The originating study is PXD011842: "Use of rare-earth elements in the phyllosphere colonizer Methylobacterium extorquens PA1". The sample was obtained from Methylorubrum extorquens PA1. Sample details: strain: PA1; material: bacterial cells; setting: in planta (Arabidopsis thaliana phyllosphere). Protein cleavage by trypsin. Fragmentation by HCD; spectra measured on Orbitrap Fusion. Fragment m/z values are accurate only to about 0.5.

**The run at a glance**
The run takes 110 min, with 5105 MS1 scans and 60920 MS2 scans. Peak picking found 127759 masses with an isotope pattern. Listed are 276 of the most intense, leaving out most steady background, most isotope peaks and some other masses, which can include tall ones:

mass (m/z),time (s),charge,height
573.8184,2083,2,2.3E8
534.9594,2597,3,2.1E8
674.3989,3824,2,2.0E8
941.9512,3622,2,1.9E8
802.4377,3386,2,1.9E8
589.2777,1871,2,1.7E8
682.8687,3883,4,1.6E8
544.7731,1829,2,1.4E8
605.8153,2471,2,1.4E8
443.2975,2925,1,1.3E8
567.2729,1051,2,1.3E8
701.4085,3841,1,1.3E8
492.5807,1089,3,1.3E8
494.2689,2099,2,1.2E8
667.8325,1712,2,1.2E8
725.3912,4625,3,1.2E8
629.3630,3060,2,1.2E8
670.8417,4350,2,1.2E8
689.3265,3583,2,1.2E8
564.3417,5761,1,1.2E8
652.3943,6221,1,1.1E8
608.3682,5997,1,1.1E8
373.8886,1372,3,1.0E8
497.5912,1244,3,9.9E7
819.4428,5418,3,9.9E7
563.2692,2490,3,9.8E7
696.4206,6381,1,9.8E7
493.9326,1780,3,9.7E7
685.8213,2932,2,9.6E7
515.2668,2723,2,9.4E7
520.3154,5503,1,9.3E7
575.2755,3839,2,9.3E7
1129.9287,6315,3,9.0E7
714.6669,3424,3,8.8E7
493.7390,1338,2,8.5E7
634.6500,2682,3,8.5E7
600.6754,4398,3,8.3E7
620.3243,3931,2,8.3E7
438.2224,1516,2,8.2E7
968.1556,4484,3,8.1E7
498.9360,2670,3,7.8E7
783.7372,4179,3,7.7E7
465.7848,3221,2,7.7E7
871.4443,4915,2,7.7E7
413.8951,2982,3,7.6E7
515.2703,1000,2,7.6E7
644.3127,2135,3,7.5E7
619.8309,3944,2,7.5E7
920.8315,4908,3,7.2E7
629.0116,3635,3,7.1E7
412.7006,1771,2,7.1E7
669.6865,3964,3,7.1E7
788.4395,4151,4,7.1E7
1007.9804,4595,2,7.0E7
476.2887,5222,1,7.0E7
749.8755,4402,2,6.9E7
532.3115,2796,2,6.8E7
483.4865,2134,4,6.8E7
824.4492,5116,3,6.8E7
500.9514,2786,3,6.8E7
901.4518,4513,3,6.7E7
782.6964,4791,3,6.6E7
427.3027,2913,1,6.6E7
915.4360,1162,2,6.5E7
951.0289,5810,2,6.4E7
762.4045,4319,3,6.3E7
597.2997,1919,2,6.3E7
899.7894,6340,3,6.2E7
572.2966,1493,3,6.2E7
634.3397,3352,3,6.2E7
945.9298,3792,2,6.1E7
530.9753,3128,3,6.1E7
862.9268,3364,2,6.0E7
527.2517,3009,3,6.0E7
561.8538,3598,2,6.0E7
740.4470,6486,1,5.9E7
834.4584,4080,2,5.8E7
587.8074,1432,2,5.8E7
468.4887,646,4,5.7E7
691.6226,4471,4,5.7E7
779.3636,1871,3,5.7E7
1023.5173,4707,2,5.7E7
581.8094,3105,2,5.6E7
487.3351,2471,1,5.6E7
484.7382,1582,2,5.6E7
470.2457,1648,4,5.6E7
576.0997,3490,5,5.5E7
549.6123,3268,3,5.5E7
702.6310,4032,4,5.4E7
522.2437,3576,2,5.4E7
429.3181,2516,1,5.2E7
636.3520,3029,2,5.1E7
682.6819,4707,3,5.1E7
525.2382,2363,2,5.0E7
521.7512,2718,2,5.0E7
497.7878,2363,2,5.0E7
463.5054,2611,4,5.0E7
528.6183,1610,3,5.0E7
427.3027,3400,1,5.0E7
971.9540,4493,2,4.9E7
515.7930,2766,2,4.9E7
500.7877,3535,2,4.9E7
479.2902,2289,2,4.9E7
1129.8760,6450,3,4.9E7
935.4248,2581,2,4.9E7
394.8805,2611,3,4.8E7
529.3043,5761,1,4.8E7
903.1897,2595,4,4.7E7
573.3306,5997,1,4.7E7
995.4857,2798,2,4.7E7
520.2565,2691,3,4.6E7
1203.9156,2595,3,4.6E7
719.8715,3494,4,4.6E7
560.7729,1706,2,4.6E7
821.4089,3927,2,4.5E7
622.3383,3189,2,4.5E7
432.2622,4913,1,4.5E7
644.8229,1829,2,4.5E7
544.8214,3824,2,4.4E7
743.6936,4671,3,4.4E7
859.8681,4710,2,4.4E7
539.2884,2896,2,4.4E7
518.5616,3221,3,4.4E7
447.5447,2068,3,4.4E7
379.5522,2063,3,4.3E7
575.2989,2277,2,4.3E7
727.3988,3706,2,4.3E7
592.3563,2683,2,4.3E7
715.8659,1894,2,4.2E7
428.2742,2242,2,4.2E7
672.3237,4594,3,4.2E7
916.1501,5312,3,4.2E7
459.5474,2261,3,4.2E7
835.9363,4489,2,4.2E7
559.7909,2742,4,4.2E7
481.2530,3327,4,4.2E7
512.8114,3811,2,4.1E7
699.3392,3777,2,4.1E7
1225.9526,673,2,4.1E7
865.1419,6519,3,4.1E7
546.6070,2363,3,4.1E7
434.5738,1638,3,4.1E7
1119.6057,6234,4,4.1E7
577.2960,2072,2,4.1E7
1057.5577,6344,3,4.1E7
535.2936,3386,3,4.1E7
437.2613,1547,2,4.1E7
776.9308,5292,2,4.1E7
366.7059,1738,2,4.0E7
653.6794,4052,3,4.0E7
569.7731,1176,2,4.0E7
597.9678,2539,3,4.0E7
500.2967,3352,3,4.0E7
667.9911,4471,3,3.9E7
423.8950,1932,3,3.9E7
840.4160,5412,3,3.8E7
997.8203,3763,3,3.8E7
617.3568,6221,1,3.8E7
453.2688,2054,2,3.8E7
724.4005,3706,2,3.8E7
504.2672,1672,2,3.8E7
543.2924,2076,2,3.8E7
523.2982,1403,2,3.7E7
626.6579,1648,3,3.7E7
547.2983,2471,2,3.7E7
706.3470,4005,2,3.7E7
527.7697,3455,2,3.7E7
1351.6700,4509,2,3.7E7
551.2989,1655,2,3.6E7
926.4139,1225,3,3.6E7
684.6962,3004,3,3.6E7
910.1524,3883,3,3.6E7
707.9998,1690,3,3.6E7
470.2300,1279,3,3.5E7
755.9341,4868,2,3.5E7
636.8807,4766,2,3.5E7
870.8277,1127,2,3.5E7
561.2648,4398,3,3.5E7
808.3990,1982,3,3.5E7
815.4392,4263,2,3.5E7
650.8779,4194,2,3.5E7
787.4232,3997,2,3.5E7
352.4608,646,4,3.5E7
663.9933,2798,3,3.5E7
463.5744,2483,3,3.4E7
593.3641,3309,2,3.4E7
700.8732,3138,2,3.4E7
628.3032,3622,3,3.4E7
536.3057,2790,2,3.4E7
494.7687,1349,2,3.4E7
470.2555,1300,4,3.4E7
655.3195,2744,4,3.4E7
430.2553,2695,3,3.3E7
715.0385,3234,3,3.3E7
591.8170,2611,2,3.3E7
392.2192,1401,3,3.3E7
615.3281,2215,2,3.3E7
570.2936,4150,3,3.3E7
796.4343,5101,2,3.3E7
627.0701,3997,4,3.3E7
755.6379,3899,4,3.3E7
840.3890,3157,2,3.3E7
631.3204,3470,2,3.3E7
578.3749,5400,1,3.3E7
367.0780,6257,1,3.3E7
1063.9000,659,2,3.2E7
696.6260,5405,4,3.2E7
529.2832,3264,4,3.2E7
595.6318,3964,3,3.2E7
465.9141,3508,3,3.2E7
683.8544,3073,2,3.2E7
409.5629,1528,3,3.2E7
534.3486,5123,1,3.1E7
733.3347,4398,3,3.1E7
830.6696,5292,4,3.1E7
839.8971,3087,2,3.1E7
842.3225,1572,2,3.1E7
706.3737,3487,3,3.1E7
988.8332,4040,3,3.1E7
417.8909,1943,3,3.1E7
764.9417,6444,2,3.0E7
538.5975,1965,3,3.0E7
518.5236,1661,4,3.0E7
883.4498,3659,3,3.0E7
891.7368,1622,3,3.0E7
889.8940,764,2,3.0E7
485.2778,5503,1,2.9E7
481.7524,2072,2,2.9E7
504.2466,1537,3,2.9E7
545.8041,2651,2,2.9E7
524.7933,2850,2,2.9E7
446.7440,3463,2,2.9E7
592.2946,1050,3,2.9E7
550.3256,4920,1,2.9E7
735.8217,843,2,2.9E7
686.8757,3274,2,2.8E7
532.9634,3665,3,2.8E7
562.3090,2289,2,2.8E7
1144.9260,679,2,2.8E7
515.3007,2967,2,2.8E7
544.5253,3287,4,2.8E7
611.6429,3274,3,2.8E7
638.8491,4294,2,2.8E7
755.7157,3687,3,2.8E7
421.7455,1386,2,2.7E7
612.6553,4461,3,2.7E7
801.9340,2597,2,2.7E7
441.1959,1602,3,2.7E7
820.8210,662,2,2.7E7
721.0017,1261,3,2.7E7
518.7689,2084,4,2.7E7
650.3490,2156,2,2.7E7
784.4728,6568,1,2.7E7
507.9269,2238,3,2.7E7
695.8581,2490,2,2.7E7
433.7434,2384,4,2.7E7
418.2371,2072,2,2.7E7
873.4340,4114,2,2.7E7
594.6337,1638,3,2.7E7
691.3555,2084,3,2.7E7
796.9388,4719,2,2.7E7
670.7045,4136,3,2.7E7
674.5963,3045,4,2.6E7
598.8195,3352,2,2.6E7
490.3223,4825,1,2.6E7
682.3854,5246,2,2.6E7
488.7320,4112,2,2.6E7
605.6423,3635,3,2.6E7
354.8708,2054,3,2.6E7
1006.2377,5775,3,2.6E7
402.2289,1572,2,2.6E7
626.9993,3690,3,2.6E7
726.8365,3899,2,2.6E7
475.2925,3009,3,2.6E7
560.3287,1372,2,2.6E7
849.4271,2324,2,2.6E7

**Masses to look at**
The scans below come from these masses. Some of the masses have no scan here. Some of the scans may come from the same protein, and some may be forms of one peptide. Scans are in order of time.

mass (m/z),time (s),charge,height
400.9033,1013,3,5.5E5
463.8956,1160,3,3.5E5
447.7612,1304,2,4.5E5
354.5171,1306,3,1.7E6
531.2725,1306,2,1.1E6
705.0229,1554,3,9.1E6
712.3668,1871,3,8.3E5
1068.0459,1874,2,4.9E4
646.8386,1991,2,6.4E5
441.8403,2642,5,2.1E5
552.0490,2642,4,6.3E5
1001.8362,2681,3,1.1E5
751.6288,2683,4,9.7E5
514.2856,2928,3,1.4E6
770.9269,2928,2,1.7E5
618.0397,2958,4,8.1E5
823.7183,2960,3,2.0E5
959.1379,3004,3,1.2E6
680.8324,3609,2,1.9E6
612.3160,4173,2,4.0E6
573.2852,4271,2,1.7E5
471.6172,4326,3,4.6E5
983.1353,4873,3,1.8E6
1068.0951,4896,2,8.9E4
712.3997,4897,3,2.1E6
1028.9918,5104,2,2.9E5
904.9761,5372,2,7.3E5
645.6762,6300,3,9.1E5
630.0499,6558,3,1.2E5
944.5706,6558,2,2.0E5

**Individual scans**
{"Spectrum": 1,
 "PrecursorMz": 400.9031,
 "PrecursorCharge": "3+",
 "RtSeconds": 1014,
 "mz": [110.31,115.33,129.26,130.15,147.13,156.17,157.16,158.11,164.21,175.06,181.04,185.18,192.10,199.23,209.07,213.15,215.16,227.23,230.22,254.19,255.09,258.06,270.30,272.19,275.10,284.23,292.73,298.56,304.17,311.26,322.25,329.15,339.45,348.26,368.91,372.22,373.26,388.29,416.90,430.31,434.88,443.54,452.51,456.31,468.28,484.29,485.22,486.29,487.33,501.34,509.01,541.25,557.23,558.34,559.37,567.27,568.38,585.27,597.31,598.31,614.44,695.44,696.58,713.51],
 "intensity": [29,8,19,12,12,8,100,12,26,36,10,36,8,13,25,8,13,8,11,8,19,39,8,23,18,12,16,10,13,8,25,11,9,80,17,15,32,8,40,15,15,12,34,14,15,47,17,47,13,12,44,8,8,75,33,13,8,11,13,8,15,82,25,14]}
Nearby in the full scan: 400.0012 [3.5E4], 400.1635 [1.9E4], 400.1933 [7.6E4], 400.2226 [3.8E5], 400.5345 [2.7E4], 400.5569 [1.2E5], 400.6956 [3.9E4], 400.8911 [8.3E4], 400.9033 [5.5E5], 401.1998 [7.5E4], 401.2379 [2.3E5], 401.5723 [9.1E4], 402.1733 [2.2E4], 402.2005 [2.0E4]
Proposed peptide: ALLAHHGAALAR, 0.99
Protein: Homoserine dehydrogenase (KEC54_11305, A0AAX3WKY6, Methylorubrum extorquens)
Ion assignments:
157.16 a2
175.06 y1
185.18 b2
258.06 b8³⁺
270.30 a3
322.25 b6²⁺
348.26 y7²⁺
416.90 y8²⁺
430.31 y4
452.51 y9²⁺
501.34 y5
509.01 y10²⁺
558.34 y6
559.37 y6 isotope
695.44 y7
696.58 y7 isotope

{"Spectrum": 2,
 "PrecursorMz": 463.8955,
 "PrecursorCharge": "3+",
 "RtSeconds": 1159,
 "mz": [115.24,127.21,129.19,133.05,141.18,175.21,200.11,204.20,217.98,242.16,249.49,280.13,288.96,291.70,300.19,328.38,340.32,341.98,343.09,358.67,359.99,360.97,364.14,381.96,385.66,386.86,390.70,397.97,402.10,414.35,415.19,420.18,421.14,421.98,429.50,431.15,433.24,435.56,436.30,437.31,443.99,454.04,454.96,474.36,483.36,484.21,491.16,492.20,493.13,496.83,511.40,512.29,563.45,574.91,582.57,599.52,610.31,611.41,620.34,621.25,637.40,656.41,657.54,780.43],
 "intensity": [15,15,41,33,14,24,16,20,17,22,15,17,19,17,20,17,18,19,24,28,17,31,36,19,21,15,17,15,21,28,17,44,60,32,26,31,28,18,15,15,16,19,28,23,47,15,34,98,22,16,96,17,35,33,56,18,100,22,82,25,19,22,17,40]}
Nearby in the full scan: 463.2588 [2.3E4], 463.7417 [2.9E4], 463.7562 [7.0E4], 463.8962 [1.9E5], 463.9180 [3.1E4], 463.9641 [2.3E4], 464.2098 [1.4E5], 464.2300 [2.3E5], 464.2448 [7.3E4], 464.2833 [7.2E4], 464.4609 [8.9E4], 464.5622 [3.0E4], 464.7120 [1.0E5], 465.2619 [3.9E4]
Proposed peptide: GRPSLVC(cam)GAAGC(cam)GK, 0.99
Protein: non-specific serine/threonine protein kinase (TK0001_1349, A0A2N9AKQ6, Methylorubrum extorquens)
Ion assignments:
129.19 y1-H2O
204.20 y2
364.14 y3
385.66 b7²⁺
390.70 y8²⁺
414.35 b8²⁺
421.14 y4
492.20 y5
493.13 y5 isotope
496.83 y10²⁺
511.40 b5
512.29 b5 isotope
563.45 y6
610.31 b6
611.41 b6 isotope
620.34 y7
621.25 y7 isotope
780.43 y8

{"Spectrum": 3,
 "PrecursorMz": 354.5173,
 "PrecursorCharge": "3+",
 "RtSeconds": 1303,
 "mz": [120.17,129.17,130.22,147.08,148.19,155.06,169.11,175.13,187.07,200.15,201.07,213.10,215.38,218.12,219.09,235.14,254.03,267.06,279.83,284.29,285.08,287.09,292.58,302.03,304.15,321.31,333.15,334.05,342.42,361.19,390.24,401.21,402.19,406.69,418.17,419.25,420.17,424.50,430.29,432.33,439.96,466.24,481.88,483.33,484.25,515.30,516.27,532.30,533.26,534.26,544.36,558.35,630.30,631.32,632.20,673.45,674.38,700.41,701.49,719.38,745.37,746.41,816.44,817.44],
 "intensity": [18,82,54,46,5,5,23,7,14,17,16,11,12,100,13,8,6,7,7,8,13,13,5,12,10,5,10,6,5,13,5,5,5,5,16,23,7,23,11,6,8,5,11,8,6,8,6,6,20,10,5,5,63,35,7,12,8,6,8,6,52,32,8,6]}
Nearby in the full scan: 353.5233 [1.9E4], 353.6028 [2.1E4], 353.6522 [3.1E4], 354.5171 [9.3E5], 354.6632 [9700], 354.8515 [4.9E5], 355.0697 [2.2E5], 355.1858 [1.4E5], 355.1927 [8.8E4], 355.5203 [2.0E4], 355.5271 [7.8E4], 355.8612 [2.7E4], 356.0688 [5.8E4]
Proposed peptide: VDFRNPDAK, 0.99
Protein: DUF2147 domain-containing protein (KEC54_18765, A0AAX3WAI9, Methylorubrum extorquens)
Ion assignments:
120.17 immonium F
129.17 y1-H2O
147.08 y1
187.07 a2
200.15 y2-H2O
218.12 y2
333.15 y3
424.50 y7²⁺
430.29 y4
481.88 y8²⁺
544.36 y5
700.41 y6

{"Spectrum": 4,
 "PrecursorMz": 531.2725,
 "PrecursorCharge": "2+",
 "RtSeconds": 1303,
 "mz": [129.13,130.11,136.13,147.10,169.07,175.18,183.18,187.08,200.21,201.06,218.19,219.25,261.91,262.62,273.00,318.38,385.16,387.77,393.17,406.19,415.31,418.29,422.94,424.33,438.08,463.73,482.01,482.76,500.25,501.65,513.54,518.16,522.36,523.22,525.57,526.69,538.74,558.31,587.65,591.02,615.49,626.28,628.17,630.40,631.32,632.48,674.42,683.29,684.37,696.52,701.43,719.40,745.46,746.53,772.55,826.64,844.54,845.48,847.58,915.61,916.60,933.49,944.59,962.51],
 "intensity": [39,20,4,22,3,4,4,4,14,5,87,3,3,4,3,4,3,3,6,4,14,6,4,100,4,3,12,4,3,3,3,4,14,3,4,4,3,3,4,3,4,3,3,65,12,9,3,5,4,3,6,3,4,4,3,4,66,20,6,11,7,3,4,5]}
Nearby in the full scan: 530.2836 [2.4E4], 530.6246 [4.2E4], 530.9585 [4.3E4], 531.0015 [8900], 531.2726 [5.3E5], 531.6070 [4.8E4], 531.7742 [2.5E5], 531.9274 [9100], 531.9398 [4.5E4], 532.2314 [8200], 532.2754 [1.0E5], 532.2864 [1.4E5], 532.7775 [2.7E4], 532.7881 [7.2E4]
The same neutral mass as scan 3, at another charge and at about the same time. The peaks in common include that scan's y1, y2, y7²⁺ and y8²⁺.
Proposed peptide: VDFRNPDAK, 0.99
Protein: DUF2147 domain-containing protein (KEC54_18765, A0AAX3WAI9, Methylorubrum extorquens)
Ion assignments:
129.13 y1-H2O
147.10 y1
200.21 y2-H2O
218.19 y2
415.31 y7-H2O²⁺
424.33 y7²⁺
482.01 y8²⁺
522.36 parent-H2O²⁺
615.49 b5-NH3
826.64 b7-H2O
844.54 b7
845.48 b7 isotope
847.58 y7
915.61 b8
916.60 b8 isotope
944.59 y8-H2O
962.51 y8

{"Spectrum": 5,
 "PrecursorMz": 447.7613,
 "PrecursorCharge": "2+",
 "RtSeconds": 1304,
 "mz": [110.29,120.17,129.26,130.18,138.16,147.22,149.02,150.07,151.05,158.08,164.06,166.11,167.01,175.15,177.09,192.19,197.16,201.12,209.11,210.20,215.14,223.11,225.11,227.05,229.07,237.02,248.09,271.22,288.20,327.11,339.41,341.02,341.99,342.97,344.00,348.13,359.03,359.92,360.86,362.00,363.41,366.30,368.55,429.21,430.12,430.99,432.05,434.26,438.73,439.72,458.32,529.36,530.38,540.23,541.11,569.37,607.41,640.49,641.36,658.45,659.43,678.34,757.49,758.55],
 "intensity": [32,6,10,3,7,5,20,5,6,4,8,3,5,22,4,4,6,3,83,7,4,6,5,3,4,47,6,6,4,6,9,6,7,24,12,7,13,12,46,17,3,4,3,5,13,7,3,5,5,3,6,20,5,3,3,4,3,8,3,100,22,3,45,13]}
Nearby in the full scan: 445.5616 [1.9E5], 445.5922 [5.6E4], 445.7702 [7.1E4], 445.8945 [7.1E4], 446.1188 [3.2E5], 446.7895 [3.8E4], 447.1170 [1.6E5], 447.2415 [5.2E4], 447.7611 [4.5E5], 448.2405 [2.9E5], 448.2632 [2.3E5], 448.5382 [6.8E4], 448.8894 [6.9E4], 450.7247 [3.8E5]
Proposed peptide: HVEAGLLR, 0.99
Protein: non-specific serine/threonine protein kinase (TK0001_1349, A0A2N9AKQ6, Methylorubrum extorquens)
Ion assignments:
158.08 y1-NH3
175.15 y1
209.11 a2
237.02 b2
271.22 y2-NH3
288.20 y2
348.13 b3-H2O
360.86 b7²⁺
366.30 b3
458.32 y4
529.36 y5
530.38 y5 isotope
607.41 b6
640.49 y6-H2O
658.45 y6
659.43 y6 isotope
757.49 y7
758.55 y7 isotope

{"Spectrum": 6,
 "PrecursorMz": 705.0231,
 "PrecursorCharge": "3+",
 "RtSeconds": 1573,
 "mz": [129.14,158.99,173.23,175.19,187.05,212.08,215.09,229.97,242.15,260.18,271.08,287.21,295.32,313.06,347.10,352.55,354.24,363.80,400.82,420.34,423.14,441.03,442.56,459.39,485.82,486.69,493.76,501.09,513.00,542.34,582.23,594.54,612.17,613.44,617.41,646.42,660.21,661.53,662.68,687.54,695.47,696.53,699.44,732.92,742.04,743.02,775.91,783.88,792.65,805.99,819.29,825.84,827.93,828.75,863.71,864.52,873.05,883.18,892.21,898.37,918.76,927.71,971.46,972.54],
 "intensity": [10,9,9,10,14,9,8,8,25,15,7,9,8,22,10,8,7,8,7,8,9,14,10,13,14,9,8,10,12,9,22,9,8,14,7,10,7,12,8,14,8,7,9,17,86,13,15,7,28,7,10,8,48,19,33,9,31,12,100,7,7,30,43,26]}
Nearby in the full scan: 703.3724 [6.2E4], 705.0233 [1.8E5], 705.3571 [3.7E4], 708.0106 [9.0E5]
Proposed peptide: no confident match

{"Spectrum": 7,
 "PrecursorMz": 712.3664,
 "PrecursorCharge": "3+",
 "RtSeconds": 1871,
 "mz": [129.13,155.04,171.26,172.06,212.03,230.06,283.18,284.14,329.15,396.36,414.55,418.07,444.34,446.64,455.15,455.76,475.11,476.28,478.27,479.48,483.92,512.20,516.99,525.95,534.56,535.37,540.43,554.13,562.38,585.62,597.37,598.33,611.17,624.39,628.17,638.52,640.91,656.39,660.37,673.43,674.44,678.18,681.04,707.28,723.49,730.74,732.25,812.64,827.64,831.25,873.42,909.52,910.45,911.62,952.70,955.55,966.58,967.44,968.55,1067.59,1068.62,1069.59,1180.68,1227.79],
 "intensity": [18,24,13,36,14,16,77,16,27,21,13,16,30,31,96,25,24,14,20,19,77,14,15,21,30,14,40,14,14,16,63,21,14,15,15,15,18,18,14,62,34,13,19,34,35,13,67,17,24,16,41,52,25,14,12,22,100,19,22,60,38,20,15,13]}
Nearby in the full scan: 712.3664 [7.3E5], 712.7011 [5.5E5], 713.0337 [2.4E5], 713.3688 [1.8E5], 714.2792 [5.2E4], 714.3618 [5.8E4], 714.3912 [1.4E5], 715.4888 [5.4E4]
Proposed peptide: KVTDTQPGQLTGPTNGPNGPR, 0.99
Protein: DUF2147 domain-containing protein (KEC54_18765, A0AAX3WAI9, Methylorubrum extorquens)
Ion assignments:
329.15 y3 or b3
414.55 b8²⁺
444.34 b4
478.27 b9²⁺
483.92 y10²⁺
534.56 y11²⁺
540.43 y5
585.62 b11²⁺
597.37 y6
598.33 y6 isotope
656.39 b6-NH3
673.43 b6
674.44 b6 isotope
732.25 y15²⁺
827.64 b8
909.52 y9
910.45 y9 isotope
955.55 b9
966.58 y10
967.44 y10 isotope
1067.59 y11
1180.68 y12

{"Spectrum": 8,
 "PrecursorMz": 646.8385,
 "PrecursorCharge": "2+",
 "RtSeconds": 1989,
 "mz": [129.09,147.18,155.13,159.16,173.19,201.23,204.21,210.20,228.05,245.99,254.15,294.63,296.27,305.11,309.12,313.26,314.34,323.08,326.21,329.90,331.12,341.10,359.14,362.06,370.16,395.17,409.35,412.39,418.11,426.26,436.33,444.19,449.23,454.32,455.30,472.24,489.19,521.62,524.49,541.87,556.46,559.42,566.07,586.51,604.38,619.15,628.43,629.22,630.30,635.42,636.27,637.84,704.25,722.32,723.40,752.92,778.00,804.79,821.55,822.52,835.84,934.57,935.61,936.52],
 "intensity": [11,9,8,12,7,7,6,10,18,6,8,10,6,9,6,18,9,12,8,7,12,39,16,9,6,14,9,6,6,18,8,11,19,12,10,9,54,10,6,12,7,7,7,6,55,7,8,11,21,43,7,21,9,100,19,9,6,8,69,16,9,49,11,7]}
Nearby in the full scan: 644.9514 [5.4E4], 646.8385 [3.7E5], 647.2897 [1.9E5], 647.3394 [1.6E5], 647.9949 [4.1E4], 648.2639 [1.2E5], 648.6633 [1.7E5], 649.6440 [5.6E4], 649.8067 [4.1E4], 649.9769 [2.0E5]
Proposed peptide: GTSILVSGESGTGK, 0.99
Protein: non-specific serine/threonine protein kinase (TK0001_1349, A0A2N9AKQ6, Methylorubrum extorquens)
Ion assignments:
129.09 y1-H2O
147.18 y1
159.16 b2
204.21 y2
228.05 b3-H2O
245.99 b3
305.11 y3
341.10 b4-H2O
359.14 b4
362.06 y4 or y8²⁺
449.23 y5
454.32 b5-H2O
472.24 b5
524.49 y11²⁺
635.42 y7
636.27 y7 isotope
637.84 parent-H2O²⁺
722.32 y8
723.40 y8 isotope
821.55 y9
822.52 y9 isotope
934.57 y10
935.61 y10 isotope

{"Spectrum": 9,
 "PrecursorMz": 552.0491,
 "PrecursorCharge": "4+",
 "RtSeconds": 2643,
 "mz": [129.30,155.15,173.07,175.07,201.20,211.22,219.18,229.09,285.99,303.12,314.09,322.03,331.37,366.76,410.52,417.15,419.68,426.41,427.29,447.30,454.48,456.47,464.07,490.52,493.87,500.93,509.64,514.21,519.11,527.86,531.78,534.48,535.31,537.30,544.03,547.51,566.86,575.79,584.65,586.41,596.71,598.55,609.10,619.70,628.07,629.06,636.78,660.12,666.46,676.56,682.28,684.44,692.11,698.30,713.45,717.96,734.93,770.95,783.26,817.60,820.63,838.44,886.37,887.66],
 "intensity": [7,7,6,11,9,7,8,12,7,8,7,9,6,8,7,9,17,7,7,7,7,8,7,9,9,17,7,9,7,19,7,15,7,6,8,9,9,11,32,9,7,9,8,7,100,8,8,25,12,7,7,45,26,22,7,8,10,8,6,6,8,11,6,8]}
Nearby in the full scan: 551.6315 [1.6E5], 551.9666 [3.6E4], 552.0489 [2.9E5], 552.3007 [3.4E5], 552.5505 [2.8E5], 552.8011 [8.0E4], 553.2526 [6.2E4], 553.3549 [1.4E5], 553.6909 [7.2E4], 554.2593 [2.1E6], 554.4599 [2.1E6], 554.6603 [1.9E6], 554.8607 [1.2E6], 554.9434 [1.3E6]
Proposed peptide: LDARPIATLSLEAQERHER, 0.99
Protein: RNA polymerase-binding transcription factor DksA (dksA, A0A1S1P8R3, Methylorubrum extorquens)
Ion assignments:
175.07 y1
201.20 a2
229.09 b2
419.68 b8²⁺
490.52 y12³⁺
514.21 y13³⁺
527.86 y8²⁺
584.65 y9²⁺
628.07 y10²⁺
666.46 b6
676.56 b13²⁺
684.44 y11²⁺
698.30 y18³⁺
734.93 y12²⁺
838.44 b8

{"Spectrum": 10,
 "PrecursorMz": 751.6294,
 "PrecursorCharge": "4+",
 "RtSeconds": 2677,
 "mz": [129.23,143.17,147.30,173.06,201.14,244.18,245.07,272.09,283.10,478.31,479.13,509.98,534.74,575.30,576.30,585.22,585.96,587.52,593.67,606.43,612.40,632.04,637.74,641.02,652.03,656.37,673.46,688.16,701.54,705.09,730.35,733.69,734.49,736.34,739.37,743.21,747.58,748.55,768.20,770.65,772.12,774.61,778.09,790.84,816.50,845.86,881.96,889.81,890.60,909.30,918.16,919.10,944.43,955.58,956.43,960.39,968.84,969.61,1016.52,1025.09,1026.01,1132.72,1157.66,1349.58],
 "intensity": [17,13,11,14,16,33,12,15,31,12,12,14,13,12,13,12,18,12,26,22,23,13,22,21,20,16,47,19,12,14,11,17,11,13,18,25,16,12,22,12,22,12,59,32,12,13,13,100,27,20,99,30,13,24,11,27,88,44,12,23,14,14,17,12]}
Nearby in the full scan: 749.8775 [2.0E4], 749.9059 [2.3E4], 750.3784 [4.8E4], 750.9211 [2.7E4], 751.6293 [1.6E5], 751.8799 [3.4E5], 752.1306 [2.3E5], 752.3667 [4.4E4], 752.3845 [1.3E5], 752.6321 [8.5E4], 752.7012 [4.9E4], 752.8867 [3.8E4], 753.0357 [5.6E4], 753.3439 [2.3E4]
Relative to scan 7, this peptide measures about 868.41 Da heavier. Shared peaks include scan 7's b6, b9 and b9²⁺. Moved by the same mass, divided by the ion's charge: that scan's y10²⁺ to 918.16 (y18²⁺ here), y11²⁺ to 968.84 (y19²⁺ here).
Proposed peptide: KVTDTQPGQLTGPTNGPNGPRADAEWAPK, 0.99
Protein: DUF2147 domain-containing protein (KEC54_18765, A0AAX3WAI9, Methylorubrum extorquens)
Ion assignments:
129.23 y1-H2O
147.30 y1
244.18 y2
478.31 b9²⁺
593.67 y17³⁺
612.40 y5-H2O or y18³⁺
656.37 b6-NH3 or y12²⁺
673.46 b6
701.54 y6
705.09 y13²⁺
730.35 b22³⁺
733.69 y14²⁺
747.58 parent-H2O⁴⁺
778.09 y23³⁺
790.84 y15²⁺
816.50 y7
889.81 y17²⁺
918.16 y18²⁺
955.58 b9
956.43 b9 isotope
968.84 y19²⁺
1025.09 y20²⁺

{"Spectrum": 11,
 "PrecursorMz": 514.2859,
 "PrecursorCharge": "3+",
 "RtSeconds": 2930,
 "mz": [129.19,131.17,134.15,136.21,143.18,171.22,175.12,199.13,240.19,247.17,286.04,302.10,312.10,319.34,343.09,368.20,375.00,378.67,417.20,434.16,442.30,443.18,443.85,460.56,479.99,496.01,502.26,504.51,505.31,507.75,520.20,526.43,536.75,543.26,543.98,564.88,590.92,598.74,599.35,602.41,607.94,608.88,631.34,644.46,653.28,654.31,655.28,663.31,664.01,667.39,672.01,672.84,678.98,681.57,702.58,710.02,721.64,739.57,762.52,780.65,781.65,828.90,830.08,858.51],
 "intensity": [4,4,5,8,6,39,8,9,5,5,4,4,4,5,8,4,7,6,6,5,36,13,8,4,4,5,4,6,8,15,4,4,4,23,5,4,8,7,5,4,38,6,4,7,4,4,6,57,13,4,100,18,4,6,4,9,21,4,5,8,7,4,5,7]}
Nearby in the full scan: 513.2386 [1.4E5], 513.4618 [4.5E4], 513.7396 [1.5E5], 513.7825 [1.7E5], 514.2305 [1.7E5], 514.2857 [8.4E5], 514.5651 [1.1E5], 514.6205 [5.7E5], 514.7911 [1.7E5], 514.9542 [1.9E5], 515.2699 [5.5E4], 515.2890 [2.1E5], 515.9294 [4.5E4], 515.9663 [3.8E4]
Proposed peptide: VVQEAEEAAAVLRR, 0.99
Protein: non-specific serine/threonine protein kinase (TK0001_1349, A0A2N9AKQ6, Methylorubrum extorquens)
Ion assignments:
171.22 a2
175.12 y1
199.13 b2
378.67 y7²⁺
507.75 y9²⁺
543.26 y4 or y10²⁺
607.94 y11²⁺
672.01 y12²⁺
721.64 y13²⁺

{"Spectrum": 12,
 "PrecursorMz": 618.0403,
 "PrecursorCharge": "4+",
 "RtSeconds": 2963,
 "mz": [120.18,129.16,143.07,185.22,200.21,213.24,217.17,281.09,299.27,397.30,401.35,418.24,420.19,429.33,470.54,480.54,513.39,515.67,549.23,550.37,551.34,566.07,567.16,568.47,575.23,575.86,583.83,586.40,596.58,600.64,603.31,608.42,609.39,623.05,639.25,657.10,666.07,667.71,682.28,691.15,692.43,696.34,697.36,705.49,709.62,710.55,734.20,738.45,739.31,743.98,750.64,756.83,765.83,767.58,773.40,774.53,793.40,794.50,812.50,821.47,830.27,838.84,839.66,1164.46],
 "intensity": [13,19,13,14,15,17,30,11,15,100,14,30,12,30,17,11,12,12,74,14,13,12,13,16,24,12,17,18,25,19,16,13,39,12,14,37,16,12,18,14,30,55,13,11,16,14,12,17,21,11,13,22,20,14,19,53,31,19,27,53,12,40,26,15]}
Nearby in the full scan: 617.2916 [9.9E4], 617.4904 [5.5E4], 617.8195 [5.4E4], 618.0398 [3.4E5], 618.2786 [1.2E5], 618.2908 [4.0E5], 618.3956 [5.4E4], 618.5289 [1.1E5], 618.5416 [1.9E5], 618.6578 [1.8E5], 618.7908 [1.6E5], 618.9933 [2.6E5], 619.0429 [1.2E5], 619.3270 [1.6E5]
Proposed peptide: AKVTIEDGYRPSDDEPFMNER, 0.99
Protein: RNA polymerase-binding transcription factor DksA (dksA, A0A1S1P8R3, Methylorubrum extorquens)
Ion assignments:
120.18 immonium F
200.21 b2
299.27 b3
397.30 y6²⁺
418.24 y3
513.39 b5
549.23 y4
550.37 y4 isotope
696.34 y5
697.36 y5 isotope
774.53 b14²⁺
793.40 y6
794.50 y6 isotope
838.84 b15²⁺

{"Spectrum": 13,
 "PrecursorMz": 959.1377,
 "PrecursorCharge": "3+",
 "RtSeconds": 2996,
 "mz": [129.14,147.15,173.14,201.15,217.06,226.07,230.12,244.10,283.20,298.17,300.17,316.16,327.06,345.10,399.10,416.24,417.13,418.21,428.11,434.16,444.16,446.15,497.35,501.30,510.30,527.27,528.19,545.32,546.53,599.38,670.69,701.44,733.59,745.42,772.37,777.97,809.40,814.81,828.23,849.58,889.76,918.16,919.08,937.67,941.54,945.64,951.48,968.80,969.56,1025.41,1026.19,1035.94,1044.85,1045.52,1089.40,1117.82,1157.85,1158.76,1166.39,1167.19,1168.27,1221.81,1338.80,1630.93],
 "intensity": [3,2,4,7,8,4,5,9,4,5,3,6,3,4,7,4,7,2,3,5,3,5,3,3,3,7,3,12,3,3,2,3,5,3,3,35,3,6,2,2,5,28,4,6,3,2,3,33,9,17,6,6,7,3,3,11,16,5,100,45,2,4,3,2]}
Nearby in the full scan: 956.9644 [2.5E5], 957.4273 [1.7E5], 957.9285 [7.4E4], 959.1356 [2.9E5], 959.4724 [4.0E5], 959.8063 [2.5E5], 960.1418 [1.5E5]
Compared with scan 10, this peptide measures about 128.10 Da lighter. The peaks in common include scan 10's y1, y2, y6, y14²⁺, y17²⁺, y18²⁺, y19²⁺ and y23³⁺. Shifted by that mass: scan 10's b6 to 545.32 (b5 here).
Proposed peptide: VTDTQPGQLTGPTNGPNGPRADAEWAPK, 0.99
Protein: DUF2147 domain-containing protein (KEC54_18765, A0AAX3WAI9, Methylorubrum extorquens)
Ion assignments:
129.14 y1-H2O
147.15 y1
173.14 a2
201.15 b2
226.07 y2-H2O
244.10 y2
316.16 b3
399.10 b4-H2O
417.13 b4
418.21 b4 isotope
501.30 y4
545.32 b5
599.38 y11²⁺
701.44 y6
733.59 y14²⁺
777.97 y23³⁺
809.40 b8-H2O
889.76 y17²⁺
918.16 y18²⁺
968.80 y19²⁺
1025.41 y20²⁺ or y9-H2O
1089.40 y21²⁺
1117.82 y22²⁺
1157.85 y23-NH3²⁺
1166.39 y23²⁺

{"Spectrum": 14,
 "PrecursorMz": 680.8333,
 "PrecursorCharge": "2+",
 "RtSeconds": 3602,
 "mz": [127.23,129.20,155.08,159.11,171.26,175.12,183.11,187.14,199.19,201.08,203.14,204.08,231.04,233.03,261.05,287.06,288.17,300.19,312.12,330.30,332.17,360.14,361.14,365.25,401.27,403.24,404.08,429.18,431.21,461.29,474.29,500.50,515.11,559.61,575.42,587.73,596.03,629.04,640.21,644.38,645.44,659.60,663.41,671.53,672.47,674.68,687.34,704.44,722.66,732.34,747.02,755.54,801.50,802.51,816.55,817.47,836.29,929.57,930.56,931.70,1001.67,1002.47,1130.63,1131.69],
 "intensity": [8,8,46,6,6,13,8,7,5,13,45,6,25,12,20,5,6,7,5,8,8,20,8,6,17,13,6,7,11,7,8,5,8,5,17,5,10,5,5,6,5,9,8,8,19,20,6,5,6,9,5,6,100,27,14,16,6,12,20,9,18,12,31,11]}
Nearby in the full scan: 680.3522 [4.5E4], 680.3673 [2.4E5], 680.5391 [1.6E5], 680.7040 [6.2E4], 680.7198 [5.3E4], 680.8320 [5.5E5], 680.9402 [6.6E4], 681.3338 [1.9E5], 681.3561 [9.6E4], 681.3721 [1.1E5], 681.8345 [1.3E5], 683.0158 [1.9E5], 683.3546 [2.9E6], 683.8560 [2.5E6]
Proposed peptide: VMEAEPETLWR, 0.99
Protein: Hydroxyacylglutathione hydrolase (gloB, B7KNY3, Methylorubrum extorquens)
Ion assignments:
159.11 immonium W
175.12 y1
203.14 a2
231.04 b2
332.17 a3
360.14 b3
401.27 y6²⁺
403.24 a4
431.21 b4
474.29 y3
575.42 y4
687.34 y5-NH3
704.44 y5
801.50 y6
802.51 y6 isotope
930.56 y7
931.70 y7 isotope
1001.67 y8
1002.47 y8 isotope
1130.63 y9
1131.69 y9 isotope

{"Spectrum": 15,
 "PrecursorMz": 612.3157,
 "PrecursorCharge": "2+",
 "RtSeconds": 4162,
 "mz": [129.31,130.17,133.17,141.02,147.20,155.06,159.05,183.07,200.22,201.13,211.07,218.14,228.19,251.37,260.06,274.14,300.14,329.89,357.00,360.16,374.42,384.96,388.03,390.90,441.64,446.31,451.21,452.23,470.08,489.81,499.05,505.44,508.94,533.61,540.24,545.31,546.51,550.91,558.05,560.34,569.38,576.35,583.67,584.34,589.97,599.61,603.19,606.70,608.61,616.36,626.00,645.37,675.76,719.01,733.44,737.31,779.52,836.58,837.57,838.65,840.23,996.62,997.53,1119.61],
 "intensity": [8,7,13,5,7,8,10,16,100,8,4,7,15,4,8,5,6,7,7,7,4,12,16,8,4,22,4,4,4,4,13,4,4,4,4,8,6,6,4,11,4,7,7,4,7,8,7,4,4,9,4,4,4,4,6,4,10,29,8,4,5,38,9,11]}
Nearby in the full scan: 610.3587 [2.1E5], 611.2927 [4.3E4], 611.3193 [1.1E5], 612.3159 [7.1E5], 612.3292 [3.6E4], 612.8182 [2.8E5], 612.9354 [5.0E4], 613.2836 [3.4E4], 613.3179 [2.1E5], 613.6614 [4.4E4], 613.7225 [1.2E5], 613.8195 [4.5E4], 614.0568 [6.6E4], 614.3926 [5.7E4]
Proposed peptide: NLC(cam)GYAVWLK, 0.99
Protein: DUF2147 domain-containing protein (KEC54_18765, A0AAX3WAI9, Methylorubrum extorquens)
Ion assignments:
147.20 y1
159.05 immonium W
200.22 a2
211.07 b2-NH3
228.19 b2
260.06 y2
360.16 a3
388.03 b3
446.31 y3
499.05 y8²⁺
545.31 y4
616.36 y5
779.52 y6
836.58 y7
837.57 y7 isotope
996.62 y8
997.53 y8 isotope

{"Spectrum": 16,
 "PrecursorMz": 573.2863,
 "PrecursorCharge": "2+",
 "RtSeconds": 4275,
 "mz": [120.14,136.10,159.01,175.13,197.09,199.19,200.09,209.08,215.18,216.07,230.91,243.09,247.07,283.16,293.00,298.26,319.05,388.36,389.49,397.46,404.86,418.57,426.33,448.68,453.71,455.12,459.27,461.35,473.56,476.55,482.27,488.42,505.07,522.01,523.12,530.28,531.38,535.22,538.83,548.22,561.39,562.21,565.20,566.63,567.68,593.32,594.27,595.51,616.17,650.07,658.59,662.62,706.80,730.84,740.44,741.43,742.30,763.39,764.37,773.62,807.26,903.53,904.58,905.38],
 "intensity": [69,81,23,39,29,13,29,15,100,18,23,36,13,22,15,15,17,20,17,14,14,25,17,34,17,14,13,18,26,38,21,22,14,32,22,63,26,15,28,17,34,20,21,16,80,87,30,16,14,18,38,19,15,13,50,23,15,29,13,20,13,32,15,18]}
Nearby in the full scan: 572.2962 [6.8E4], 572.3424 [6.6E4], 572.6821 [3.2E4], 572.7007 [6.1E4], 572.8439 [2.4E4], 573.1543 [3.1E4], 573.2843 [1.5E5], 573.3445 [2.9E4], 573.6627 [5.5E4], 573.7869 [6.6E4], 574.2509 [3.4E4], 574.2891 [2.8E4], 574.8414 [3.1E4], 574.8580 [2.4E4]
Proposed peptide: ELYFAFAER, 0.80
Protein: Probable branched-chain-amino-acid aminotransferase (BK022_22125, A0A1S1P1T1, Methylorubrum extorquens), if the peptide is right
Ion assignments:
120.14 immonium F
136.10 immonium Y
175.13 y1
215.18 a2
243.09 b2
522.01 y4
535.22 b4-H2O
593.32 y5
594.27 y5 isotope
740.44 y6
741.43 y6 isotope
903.53 y7
904.58 y7 isotope

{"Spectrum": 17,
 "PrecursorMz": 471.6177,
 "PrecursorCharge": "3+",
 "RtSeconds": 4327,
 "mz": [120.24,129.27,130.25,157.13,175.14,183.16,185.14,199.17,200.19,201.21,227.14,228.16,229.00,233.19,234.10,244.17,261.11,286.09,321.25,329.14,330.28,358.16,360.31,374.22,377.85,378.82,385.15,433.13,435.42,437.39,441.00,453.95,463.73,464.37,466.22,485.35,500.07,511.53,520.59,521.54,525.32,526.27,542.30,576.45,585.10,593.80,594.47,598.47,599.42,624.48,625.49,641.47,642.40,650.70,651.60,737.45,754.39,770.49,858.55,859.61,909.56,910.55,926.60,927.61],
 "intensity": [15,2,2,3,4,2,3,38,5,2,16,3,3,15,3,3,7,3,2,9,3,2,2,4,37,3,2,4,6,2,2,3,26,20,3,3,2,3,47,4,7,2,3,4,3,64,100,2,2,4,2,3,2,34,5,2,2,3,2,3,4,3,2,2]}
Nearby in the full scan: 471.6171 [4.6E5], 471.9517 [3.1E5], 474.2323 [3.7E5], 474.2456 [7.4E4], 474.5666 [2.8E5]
Proposed peptide: ILFLGDIVGRPGR, 0.99
Protein: TIGR00282 family metallophosphoesterase (KEC54_13265, A0AAX3WLG8, Methylorubrum extorquens)
Ion assignments:
120.24 immonium F
157.13 y1-H2O
175.14 y1
199.17 a2
227.14 b2
329.14 y3
374.22 b3
377.85 y7²⁺
435.42 y8²⁺
463.73 y9²⁺
485.35 y4
520.59 y10²⁺
542.30 y5
593.80 y11²⁺
650.70 y12²⁺
926.60 y9

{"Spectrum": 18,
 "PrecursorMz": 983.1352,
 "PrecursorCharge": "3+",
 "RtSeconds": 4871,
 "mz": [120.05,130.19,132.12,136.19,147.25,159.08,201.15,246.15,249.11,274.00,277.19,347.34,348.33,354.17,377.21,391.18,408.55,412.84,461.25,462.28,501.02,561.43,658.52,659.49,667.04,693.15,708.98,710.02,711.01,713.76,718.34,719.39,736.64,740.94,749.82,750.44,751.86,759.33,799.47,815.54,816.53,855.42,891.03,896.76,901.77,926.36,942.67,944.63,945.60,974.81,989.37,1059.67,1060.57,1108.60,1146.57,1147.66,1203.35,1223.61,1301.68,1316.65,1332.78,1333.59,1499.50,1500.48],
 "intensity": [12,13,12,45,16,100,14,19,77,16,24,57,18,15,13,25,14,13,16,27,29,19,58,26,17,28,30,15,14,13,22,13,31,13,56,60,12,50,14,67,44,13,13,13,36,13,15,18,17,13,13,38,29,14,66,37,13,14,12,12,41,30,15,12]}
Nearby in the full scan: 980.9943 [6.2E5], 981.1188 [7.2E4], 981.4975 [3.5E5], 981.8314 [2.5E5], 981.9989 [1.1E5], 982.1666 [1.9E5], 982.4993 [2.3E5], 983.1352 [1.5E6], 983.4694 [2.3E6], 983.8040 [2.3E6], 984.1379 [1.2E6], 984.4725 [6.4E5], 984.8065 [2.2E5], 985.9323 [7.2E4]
Proposed peptide: IYNAEDGKFYDVTVWSDEPEELTVK, 0.99
Protein: DUF2147 domain-containing protein (KEC54_18765, A0AAX3WAI9, Methylorubrum extorquens)
Ion assignments:
120.05 immonium F
136.19 immonium Y
147.25 y1
159.08 immonium W
246.15 y2
249.11 a2
277.19 b2
347.34 y3
391.18 b3
408.55 y7²⁺
462.28 b4
667.04 y11²⁺
718.34 y6
719.39 y6 isotope
749.82 b13-H2O²⁺
759.33 b13²⁺
799.47 b14-H2O²⁺
815.54 y7
901.77 b15²⁺
944.63 y8
1059.67 y9
1060.57 y9 isotope
1146.57 y10
1147.66 y10 isotope
1316.65 b11
1332.78 y11
1333.59 y11 isotope

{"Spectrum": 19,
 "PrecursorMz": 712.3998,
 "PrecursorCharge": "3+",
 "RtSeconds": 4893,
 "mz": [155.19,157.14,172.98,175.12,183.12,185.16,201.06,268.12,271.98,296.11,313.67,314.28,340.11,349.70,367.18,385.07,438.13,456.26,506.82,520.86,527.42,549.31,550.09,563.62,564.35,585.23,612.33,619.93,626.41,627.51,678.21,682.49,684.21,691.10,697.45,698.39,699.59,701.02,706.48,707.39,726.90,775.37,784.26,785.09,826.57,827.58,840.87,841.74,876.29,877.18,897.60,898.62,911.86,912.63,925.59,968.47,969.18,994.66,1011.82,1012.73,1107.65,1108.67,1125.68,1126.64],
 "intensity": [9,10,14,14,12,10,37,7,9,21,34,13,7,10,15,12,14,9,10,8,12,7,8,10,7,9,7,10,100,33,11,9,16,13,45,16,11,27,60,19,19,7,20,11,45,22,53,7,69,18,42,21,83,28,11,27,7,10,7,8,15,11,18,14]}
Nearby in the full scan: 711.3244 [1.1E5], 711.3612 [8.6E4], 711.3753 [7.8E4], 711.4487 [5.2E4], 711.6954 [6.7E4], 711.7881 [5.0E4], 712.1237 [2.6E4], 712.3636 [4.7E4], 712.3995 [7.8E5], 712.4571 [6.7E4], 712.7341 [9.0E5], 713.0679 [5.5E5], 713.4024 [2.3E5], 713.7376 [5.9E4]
Proposed peptide: EALAAIDRDGLLAEAPQLIR, 0.99
Protein: Homoserine dehydrogenase (KEC54_11305, A0AAX3WKY6, Methylorubrum extorquens)
Ion assignments:
157.14 y1-H2O
175.12 y1
183.12 b2-H2O
201.06 b2
296.11 b3-H2O
313.67 y5²⁺
314.28 b3
367.18 b4-H2O
456.26 b5
506.82 b10²⁺
563.62 b11²⁺
619.93 b12²⁺
626.41 y5
627.51 y5 isotope
697.45 y6
698.39 y6 isotope
706.48 parent-H2O³⁺
726.90 y13²⁺
784.26 y14²⁺
826.57 y7
827.58 y7 isotope
840.87 y15²⁺
876.29 y16²⁺
897.60 y8
898.62 y8 isotope
911.86 y17²⁺
968.47 y18²⁺
1012.73 b10
1107.65 b11-H2O
1108.67 b11-H2O isotope
1125.68 b11
1126.64 b11 isotope

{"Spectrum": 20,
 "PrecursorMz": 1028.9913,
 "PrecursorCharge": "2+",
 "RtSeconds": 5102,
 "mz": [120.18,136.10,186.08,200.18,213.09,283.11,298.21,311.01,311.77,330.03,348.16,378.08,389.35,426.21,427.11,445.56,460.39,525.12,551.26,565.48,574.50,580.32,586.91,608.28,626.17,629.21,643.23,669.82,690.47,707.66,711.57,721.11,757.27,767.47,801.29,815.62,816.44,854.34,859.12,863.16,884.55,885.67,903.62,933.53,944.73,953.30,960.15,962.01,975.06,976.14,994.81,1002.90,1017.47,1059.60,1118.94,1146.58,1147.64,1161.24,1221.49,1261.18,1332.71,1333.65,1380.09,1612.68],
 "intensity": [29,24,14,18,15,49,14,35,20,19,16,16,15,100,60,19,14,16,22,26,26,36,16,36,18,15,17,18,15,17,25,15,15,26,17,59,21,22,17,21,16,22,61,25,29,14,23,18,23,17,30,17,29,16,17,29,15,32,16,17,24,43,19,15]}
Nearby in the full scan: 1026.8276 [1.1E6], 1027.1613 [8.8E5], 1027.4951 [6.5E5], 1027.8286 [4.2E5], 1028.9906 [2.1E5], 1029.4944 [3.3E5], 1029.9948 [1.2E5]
Relative to scan 18, the neutral mass is about 890.42 Da lighter. Shared peaks include scan 18's y7, y8, y9, y10 and y11. Shifted by that mass: scan 18's b11 to 426.21 (b3 here).
Proposed peptide: FYDVTVWSDEPEELTVK, 0.99
Protein: DUF2147 domain-containing protein (KEC54_18765, A0AAX3WAI9, Methylorubrum extorquens)
Ion assignments:
136.10 immonium Y
283.11 a2
311.01 b2
426.21 b3
460.39 y4
525.12 b4
608.28 b5-H2O
626.17 b5
815.62 y7
816.44 y7 isotope
944.73 y8
1059.60 y9
1146.58 y10
1147.64 y10 isotope
1332.71 y11

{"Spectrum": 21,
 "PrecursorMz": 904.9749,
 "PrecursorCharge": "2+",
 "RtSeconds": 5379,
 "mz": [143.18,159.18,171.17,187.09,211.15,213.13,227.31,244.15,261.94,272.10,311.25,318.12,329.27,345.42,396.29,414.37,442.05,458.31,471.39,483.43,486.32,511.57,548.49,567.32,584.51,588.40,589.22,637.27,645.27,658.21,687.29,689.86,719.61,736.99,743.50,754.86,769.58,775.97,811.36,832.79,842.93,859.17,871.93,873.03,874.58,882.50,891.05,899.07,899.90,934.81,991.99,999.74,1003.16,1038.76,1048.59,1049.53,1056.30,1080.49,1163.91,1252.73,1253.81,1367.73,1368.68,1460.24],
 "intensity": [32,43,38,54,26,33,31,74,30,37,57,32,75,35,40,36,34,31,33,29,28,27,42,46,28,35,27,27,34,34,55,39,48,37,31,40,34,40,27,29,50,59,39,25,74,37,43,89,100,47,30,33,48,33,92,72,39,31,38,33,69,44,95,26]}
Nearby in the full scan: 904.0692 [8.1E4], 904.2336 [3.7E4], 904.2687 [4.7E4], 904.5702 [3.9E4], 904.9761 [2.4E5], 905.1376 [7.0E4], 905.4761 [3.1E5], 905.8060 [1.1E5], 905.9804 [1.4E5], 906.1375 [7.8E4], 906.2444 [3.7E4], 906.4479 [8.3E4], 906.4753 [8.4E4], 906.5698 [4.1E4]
Proposed peptide: VATGIDGFDTITFGGLPK, 0.99
Protein: non-specific serine/threonine protein kinase (TK0001_1349, A0A2N9AKQ6, Methylorubrum extorquens)
Ion assignments:
143.18 a2
171.17 b2
244.15 y2 or a3
272.10 b3
311.25 b4-H2O
329.27 b4
396.29 y4-H2O
414.37 y4
471.39 y5
719.61 y7
743.50 b8-H2O
769.58 y15²⁺
811.36 y16-H2O²⁺ or y16-NH3²⁺
832.79 y8
1048.59 y10
1049.53 y10 isotope
1252.73 y12
1367.73 y13

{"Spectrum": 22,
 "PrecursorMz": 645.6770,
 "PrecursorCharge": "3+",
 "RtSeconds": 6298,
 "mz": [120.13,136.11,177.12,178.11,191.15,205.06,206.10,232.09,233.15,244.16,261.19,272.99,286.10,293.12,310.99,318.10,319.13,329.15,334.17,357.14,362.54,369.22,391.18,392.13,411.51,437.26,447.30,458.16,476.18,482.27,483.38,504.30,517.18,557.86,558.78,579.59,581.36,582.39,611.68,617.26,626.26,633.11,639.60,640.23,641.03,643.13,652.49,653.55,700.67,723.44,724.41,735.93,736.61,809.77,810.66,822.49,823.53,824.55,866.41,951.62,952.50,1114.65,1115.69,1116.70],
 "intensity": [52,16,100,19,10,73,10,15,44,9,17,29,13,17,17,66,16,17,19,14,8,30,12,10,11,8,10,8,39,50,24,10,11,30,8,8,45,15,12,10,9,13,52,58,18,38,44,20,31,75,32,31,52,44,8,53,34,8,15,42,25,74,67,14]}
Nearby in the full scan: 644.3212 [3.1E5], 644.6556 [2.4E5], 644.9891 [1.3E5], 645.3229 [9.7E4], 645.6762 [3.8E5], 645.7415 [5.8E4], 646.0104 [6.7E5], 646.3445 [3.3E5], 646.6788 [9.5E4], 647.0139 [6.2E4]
Proposed peptide: GFLFADGIYEVAAVLHGR, 0.99
Protein: Probable branched-chain-amino-acid aminotransferase (BK022_22125, A0A1S1P1T1, Methylorubrum extorquens)
Ion assignments:
120.13 immonium F
136.11 immonium Y
177.12 a2
205.06 b2
232.09 y2
318.10 b3 or y9³⁺
362.54 y7²⁺
369.22 y3
437.26 a4
447.30 b4-H2O
476.18 y9²⁺
482.27 y4
557.86 y10²⁺
581.36 y5
582.39 y5 isotope
639.60 parent-H2O³⁺
643.13 y12²⁺
652.49 y6
653.55 y6 isotope
700.67 y13²⁺
723.44 y7
724.41 y7 isotope
735.93 y14²⁺
809.77 y15²⁺
822.49 y8
823.53 y8 isotope
866.41 y16²⁺
951.62 y9
952.50 y9 isotope
1114.65 y10

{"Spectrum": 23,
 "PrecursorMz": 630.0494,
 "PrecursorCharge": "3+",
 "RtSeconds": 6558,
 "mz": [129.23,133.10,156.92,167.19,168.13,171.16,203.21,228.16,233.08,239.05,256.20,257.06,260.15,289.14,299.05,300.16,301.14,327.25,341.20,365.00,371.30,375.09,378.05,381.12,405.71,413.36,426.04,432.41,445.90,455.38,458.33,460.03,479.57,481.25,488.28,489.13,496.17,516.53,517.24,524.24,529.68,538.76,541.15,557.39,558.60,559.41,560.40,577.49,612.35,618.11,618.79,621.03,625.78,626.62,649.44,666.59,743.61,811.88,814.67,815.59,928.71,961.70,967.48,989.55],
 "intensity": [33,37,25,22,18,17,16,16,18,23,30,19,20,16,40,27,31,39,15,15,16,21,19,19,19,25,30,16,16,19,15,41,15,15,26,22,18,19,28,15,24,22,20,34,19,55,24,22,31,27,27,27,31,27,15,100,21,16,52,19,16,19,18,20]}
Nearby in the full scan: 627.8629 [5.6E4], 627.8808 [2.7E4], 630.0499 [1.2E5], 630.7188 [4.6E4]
Proposed peptide: VAGVVMPPPLLALAALDLK, 0.99
Protein: Uncharacterized protein (TK0001_6068, A0A2N9AZ81, Methylorubrum extorquens)
Ion assignments:
129.23 y1-H2O
171.16 b2
228.16 b3
260.15 y2
327.25 b4
375.09 y3
481.25 b10²⁺
488.28 y4
557.39 b6
559.41 y5
560.40 y5 isotope
618.11 y12²⁺
621.03 b13-H2O²⁺
666.59 y13²⁺
743.61 y7
814.67 y8
815.59 y8 isotope
961.70 b10

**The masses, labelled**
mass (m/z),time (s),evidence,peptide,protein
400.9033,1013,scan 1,ALLAHHGAALAR,Homoserine dehydrogenase (A0AAX3WKY6)
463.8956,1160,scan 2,GRPSLVC(cam)GAAGC(cam)GK,non-specific serine/threonine protein kinase (A0A2N9AKQ6)
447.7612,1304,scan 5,HVEAGLLR,non-specific serine/threonine protein kinase (A0A2N9AKQ6)
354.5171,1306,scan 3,VDFRNPDAK,DUF2147 domain-containing protein (A0AAX3WAI9)
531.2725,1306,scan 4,VDFRNPDAK,DUF2147 domain-containing protein (A0AAX3WAI9)
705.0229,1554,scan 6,no label,-
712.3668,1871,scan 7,KVTDTQPGQLTGPTNGPNGPR,DUF2147 domain-containing protein (A0AAX3WAI9)
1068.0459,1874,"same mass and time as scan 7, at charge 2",KVTDTQPGQLTGPTNGPNGPR,DUF2147 domain-containing protein (A0AAX3WAI9)
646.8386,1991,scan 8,GTSILVSGESGTGK,non-specific serine/threonine protein kinase (A0A2N9AKQ6)
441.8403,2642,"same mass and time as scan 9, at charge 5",LDARPIATLSLEAQERHER,dksA
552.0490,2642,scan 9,LDARPIATLSLEAQERHER,dksA
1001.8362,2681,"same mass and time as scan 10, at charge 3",KVTDTQPGQLTGPTNGPNGPRADAEWAPK,DUF2147 domain-containing protein (A0AAX3WAI9)
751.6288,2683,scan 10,KVTDTQPGQLTGPTNGPNGPRADAEWAPK,DUF2147 domain-containing protein (A0AAX3WAI9)
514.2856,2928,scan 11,VVQEAEEAAAVLRR,non-specific serine/threonine protein kinase (A0A2N9AKQ6)
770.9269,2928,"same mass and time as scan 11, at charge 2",VVQEAEEAAAVLRR,non-specific serine/threonine protein kinase (A0A2N9AKQ6)
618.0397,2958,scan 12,AKVTIEDGYRPSDDEPFMNER,dksA
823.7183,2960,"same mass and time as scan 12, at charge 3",AKVTIEDGYRPSDDEPFMNER,dksA
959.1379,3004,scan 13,VTDTQPGQLTGPTNGPNGPRADAEWAPK,DUF2147 domain-containing protein (A0AAX3WAI9)
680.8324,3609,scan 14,VMEAEPETLWR,gloB
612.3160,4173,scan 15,NLC(cam)GYAVWLK,DUF2147 domain-containing protein (A0AAX3WAI9)
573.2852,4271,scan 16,ELYFAFAER (uncertain),"Probable branched-chain-amino-acid aminotransferase (A0A1S1P1T1), if the peptide is right"
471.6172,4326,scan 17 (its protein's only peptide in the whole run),ILFLGDIVGRPGR,TIGR00282 family metallophosphoesterase (A0AAX3WLG8) (rests on one peptide)
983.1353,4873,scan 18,IYNAEDGKFYDVTVWSDEPEELTVK,DUF2147 domain-containing protein (A0AAX3WAI9)
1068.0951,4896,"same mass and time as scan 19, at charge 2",EALAAIDRDGLLAEAPQLIR,Homoserine dehydrogenase (A0AAX3WKY6)
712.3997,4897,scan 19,EALAAIDRDGLLAEAPQLIR,Homoserine dehydrogenase (A0AAX3WKY6)
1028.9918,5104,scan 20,FYDVTVWSDEPEELTVK,DUF2147 domain-containing protein (A0AAX3WAI9)
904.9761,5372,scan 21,VATGIDGFDTITFGGLPK,non-specific serine/threonine protein kinase (A0A2N9AKQ6)
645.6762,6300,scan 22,GFLFADGIYEVAAVLHGR,Probable branched-chain-amino-acid aminotransferase (A0A1S1P1T1)
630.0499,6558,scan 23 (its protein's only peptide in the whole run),VAGVVMPPPLLALAALDLK,Uncharacterized protein (A0A2N9AZ81) (rests on one peptide)
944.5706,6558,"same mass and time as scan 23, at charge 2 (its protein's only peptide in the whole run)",VAGVVMPPPLLALAALDLK,Uncharacterized protein (A0A2N9AZ81) (rests on one peptide)

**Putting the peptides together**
- Scans 1 and 19: 2 peptides of Homoserine dehydrogenase (KEC54_11305, A0AAX3WKY6, Methylorubrum extorquens). These scans cover residues 108-119 and 417-436 of its 440 residues.
- Scans 2, 5, 8, 11 and 21: 5 peptides of non-specific serine/threonine protein kinase (TK0001_1349, A0A2N9AKQ6, Methylorubrum extorquens). These scans cover residues 30-61, 289-302, 346-353 and 501-514 of its 579 residues.
- Scans 3, 4, 7, 10, 13, 15, 18 and 20: 7 peptides of DUF2147 domain-containing protein (KEC54_18765, A0AAX3WAI9, Methylorubrum extorquens). These scans cover residues 69-78, 89-97, 124-148 and 163-191 of its 229 residues.
- Scans 9 and 12: 2 peptides of RNA polymerase-binding transcription factor DksA (dksA, A0A1S1P8R3, Methylorubrum extorquens). These scans cover residues 2-22 and 113-131 of its 139 residues.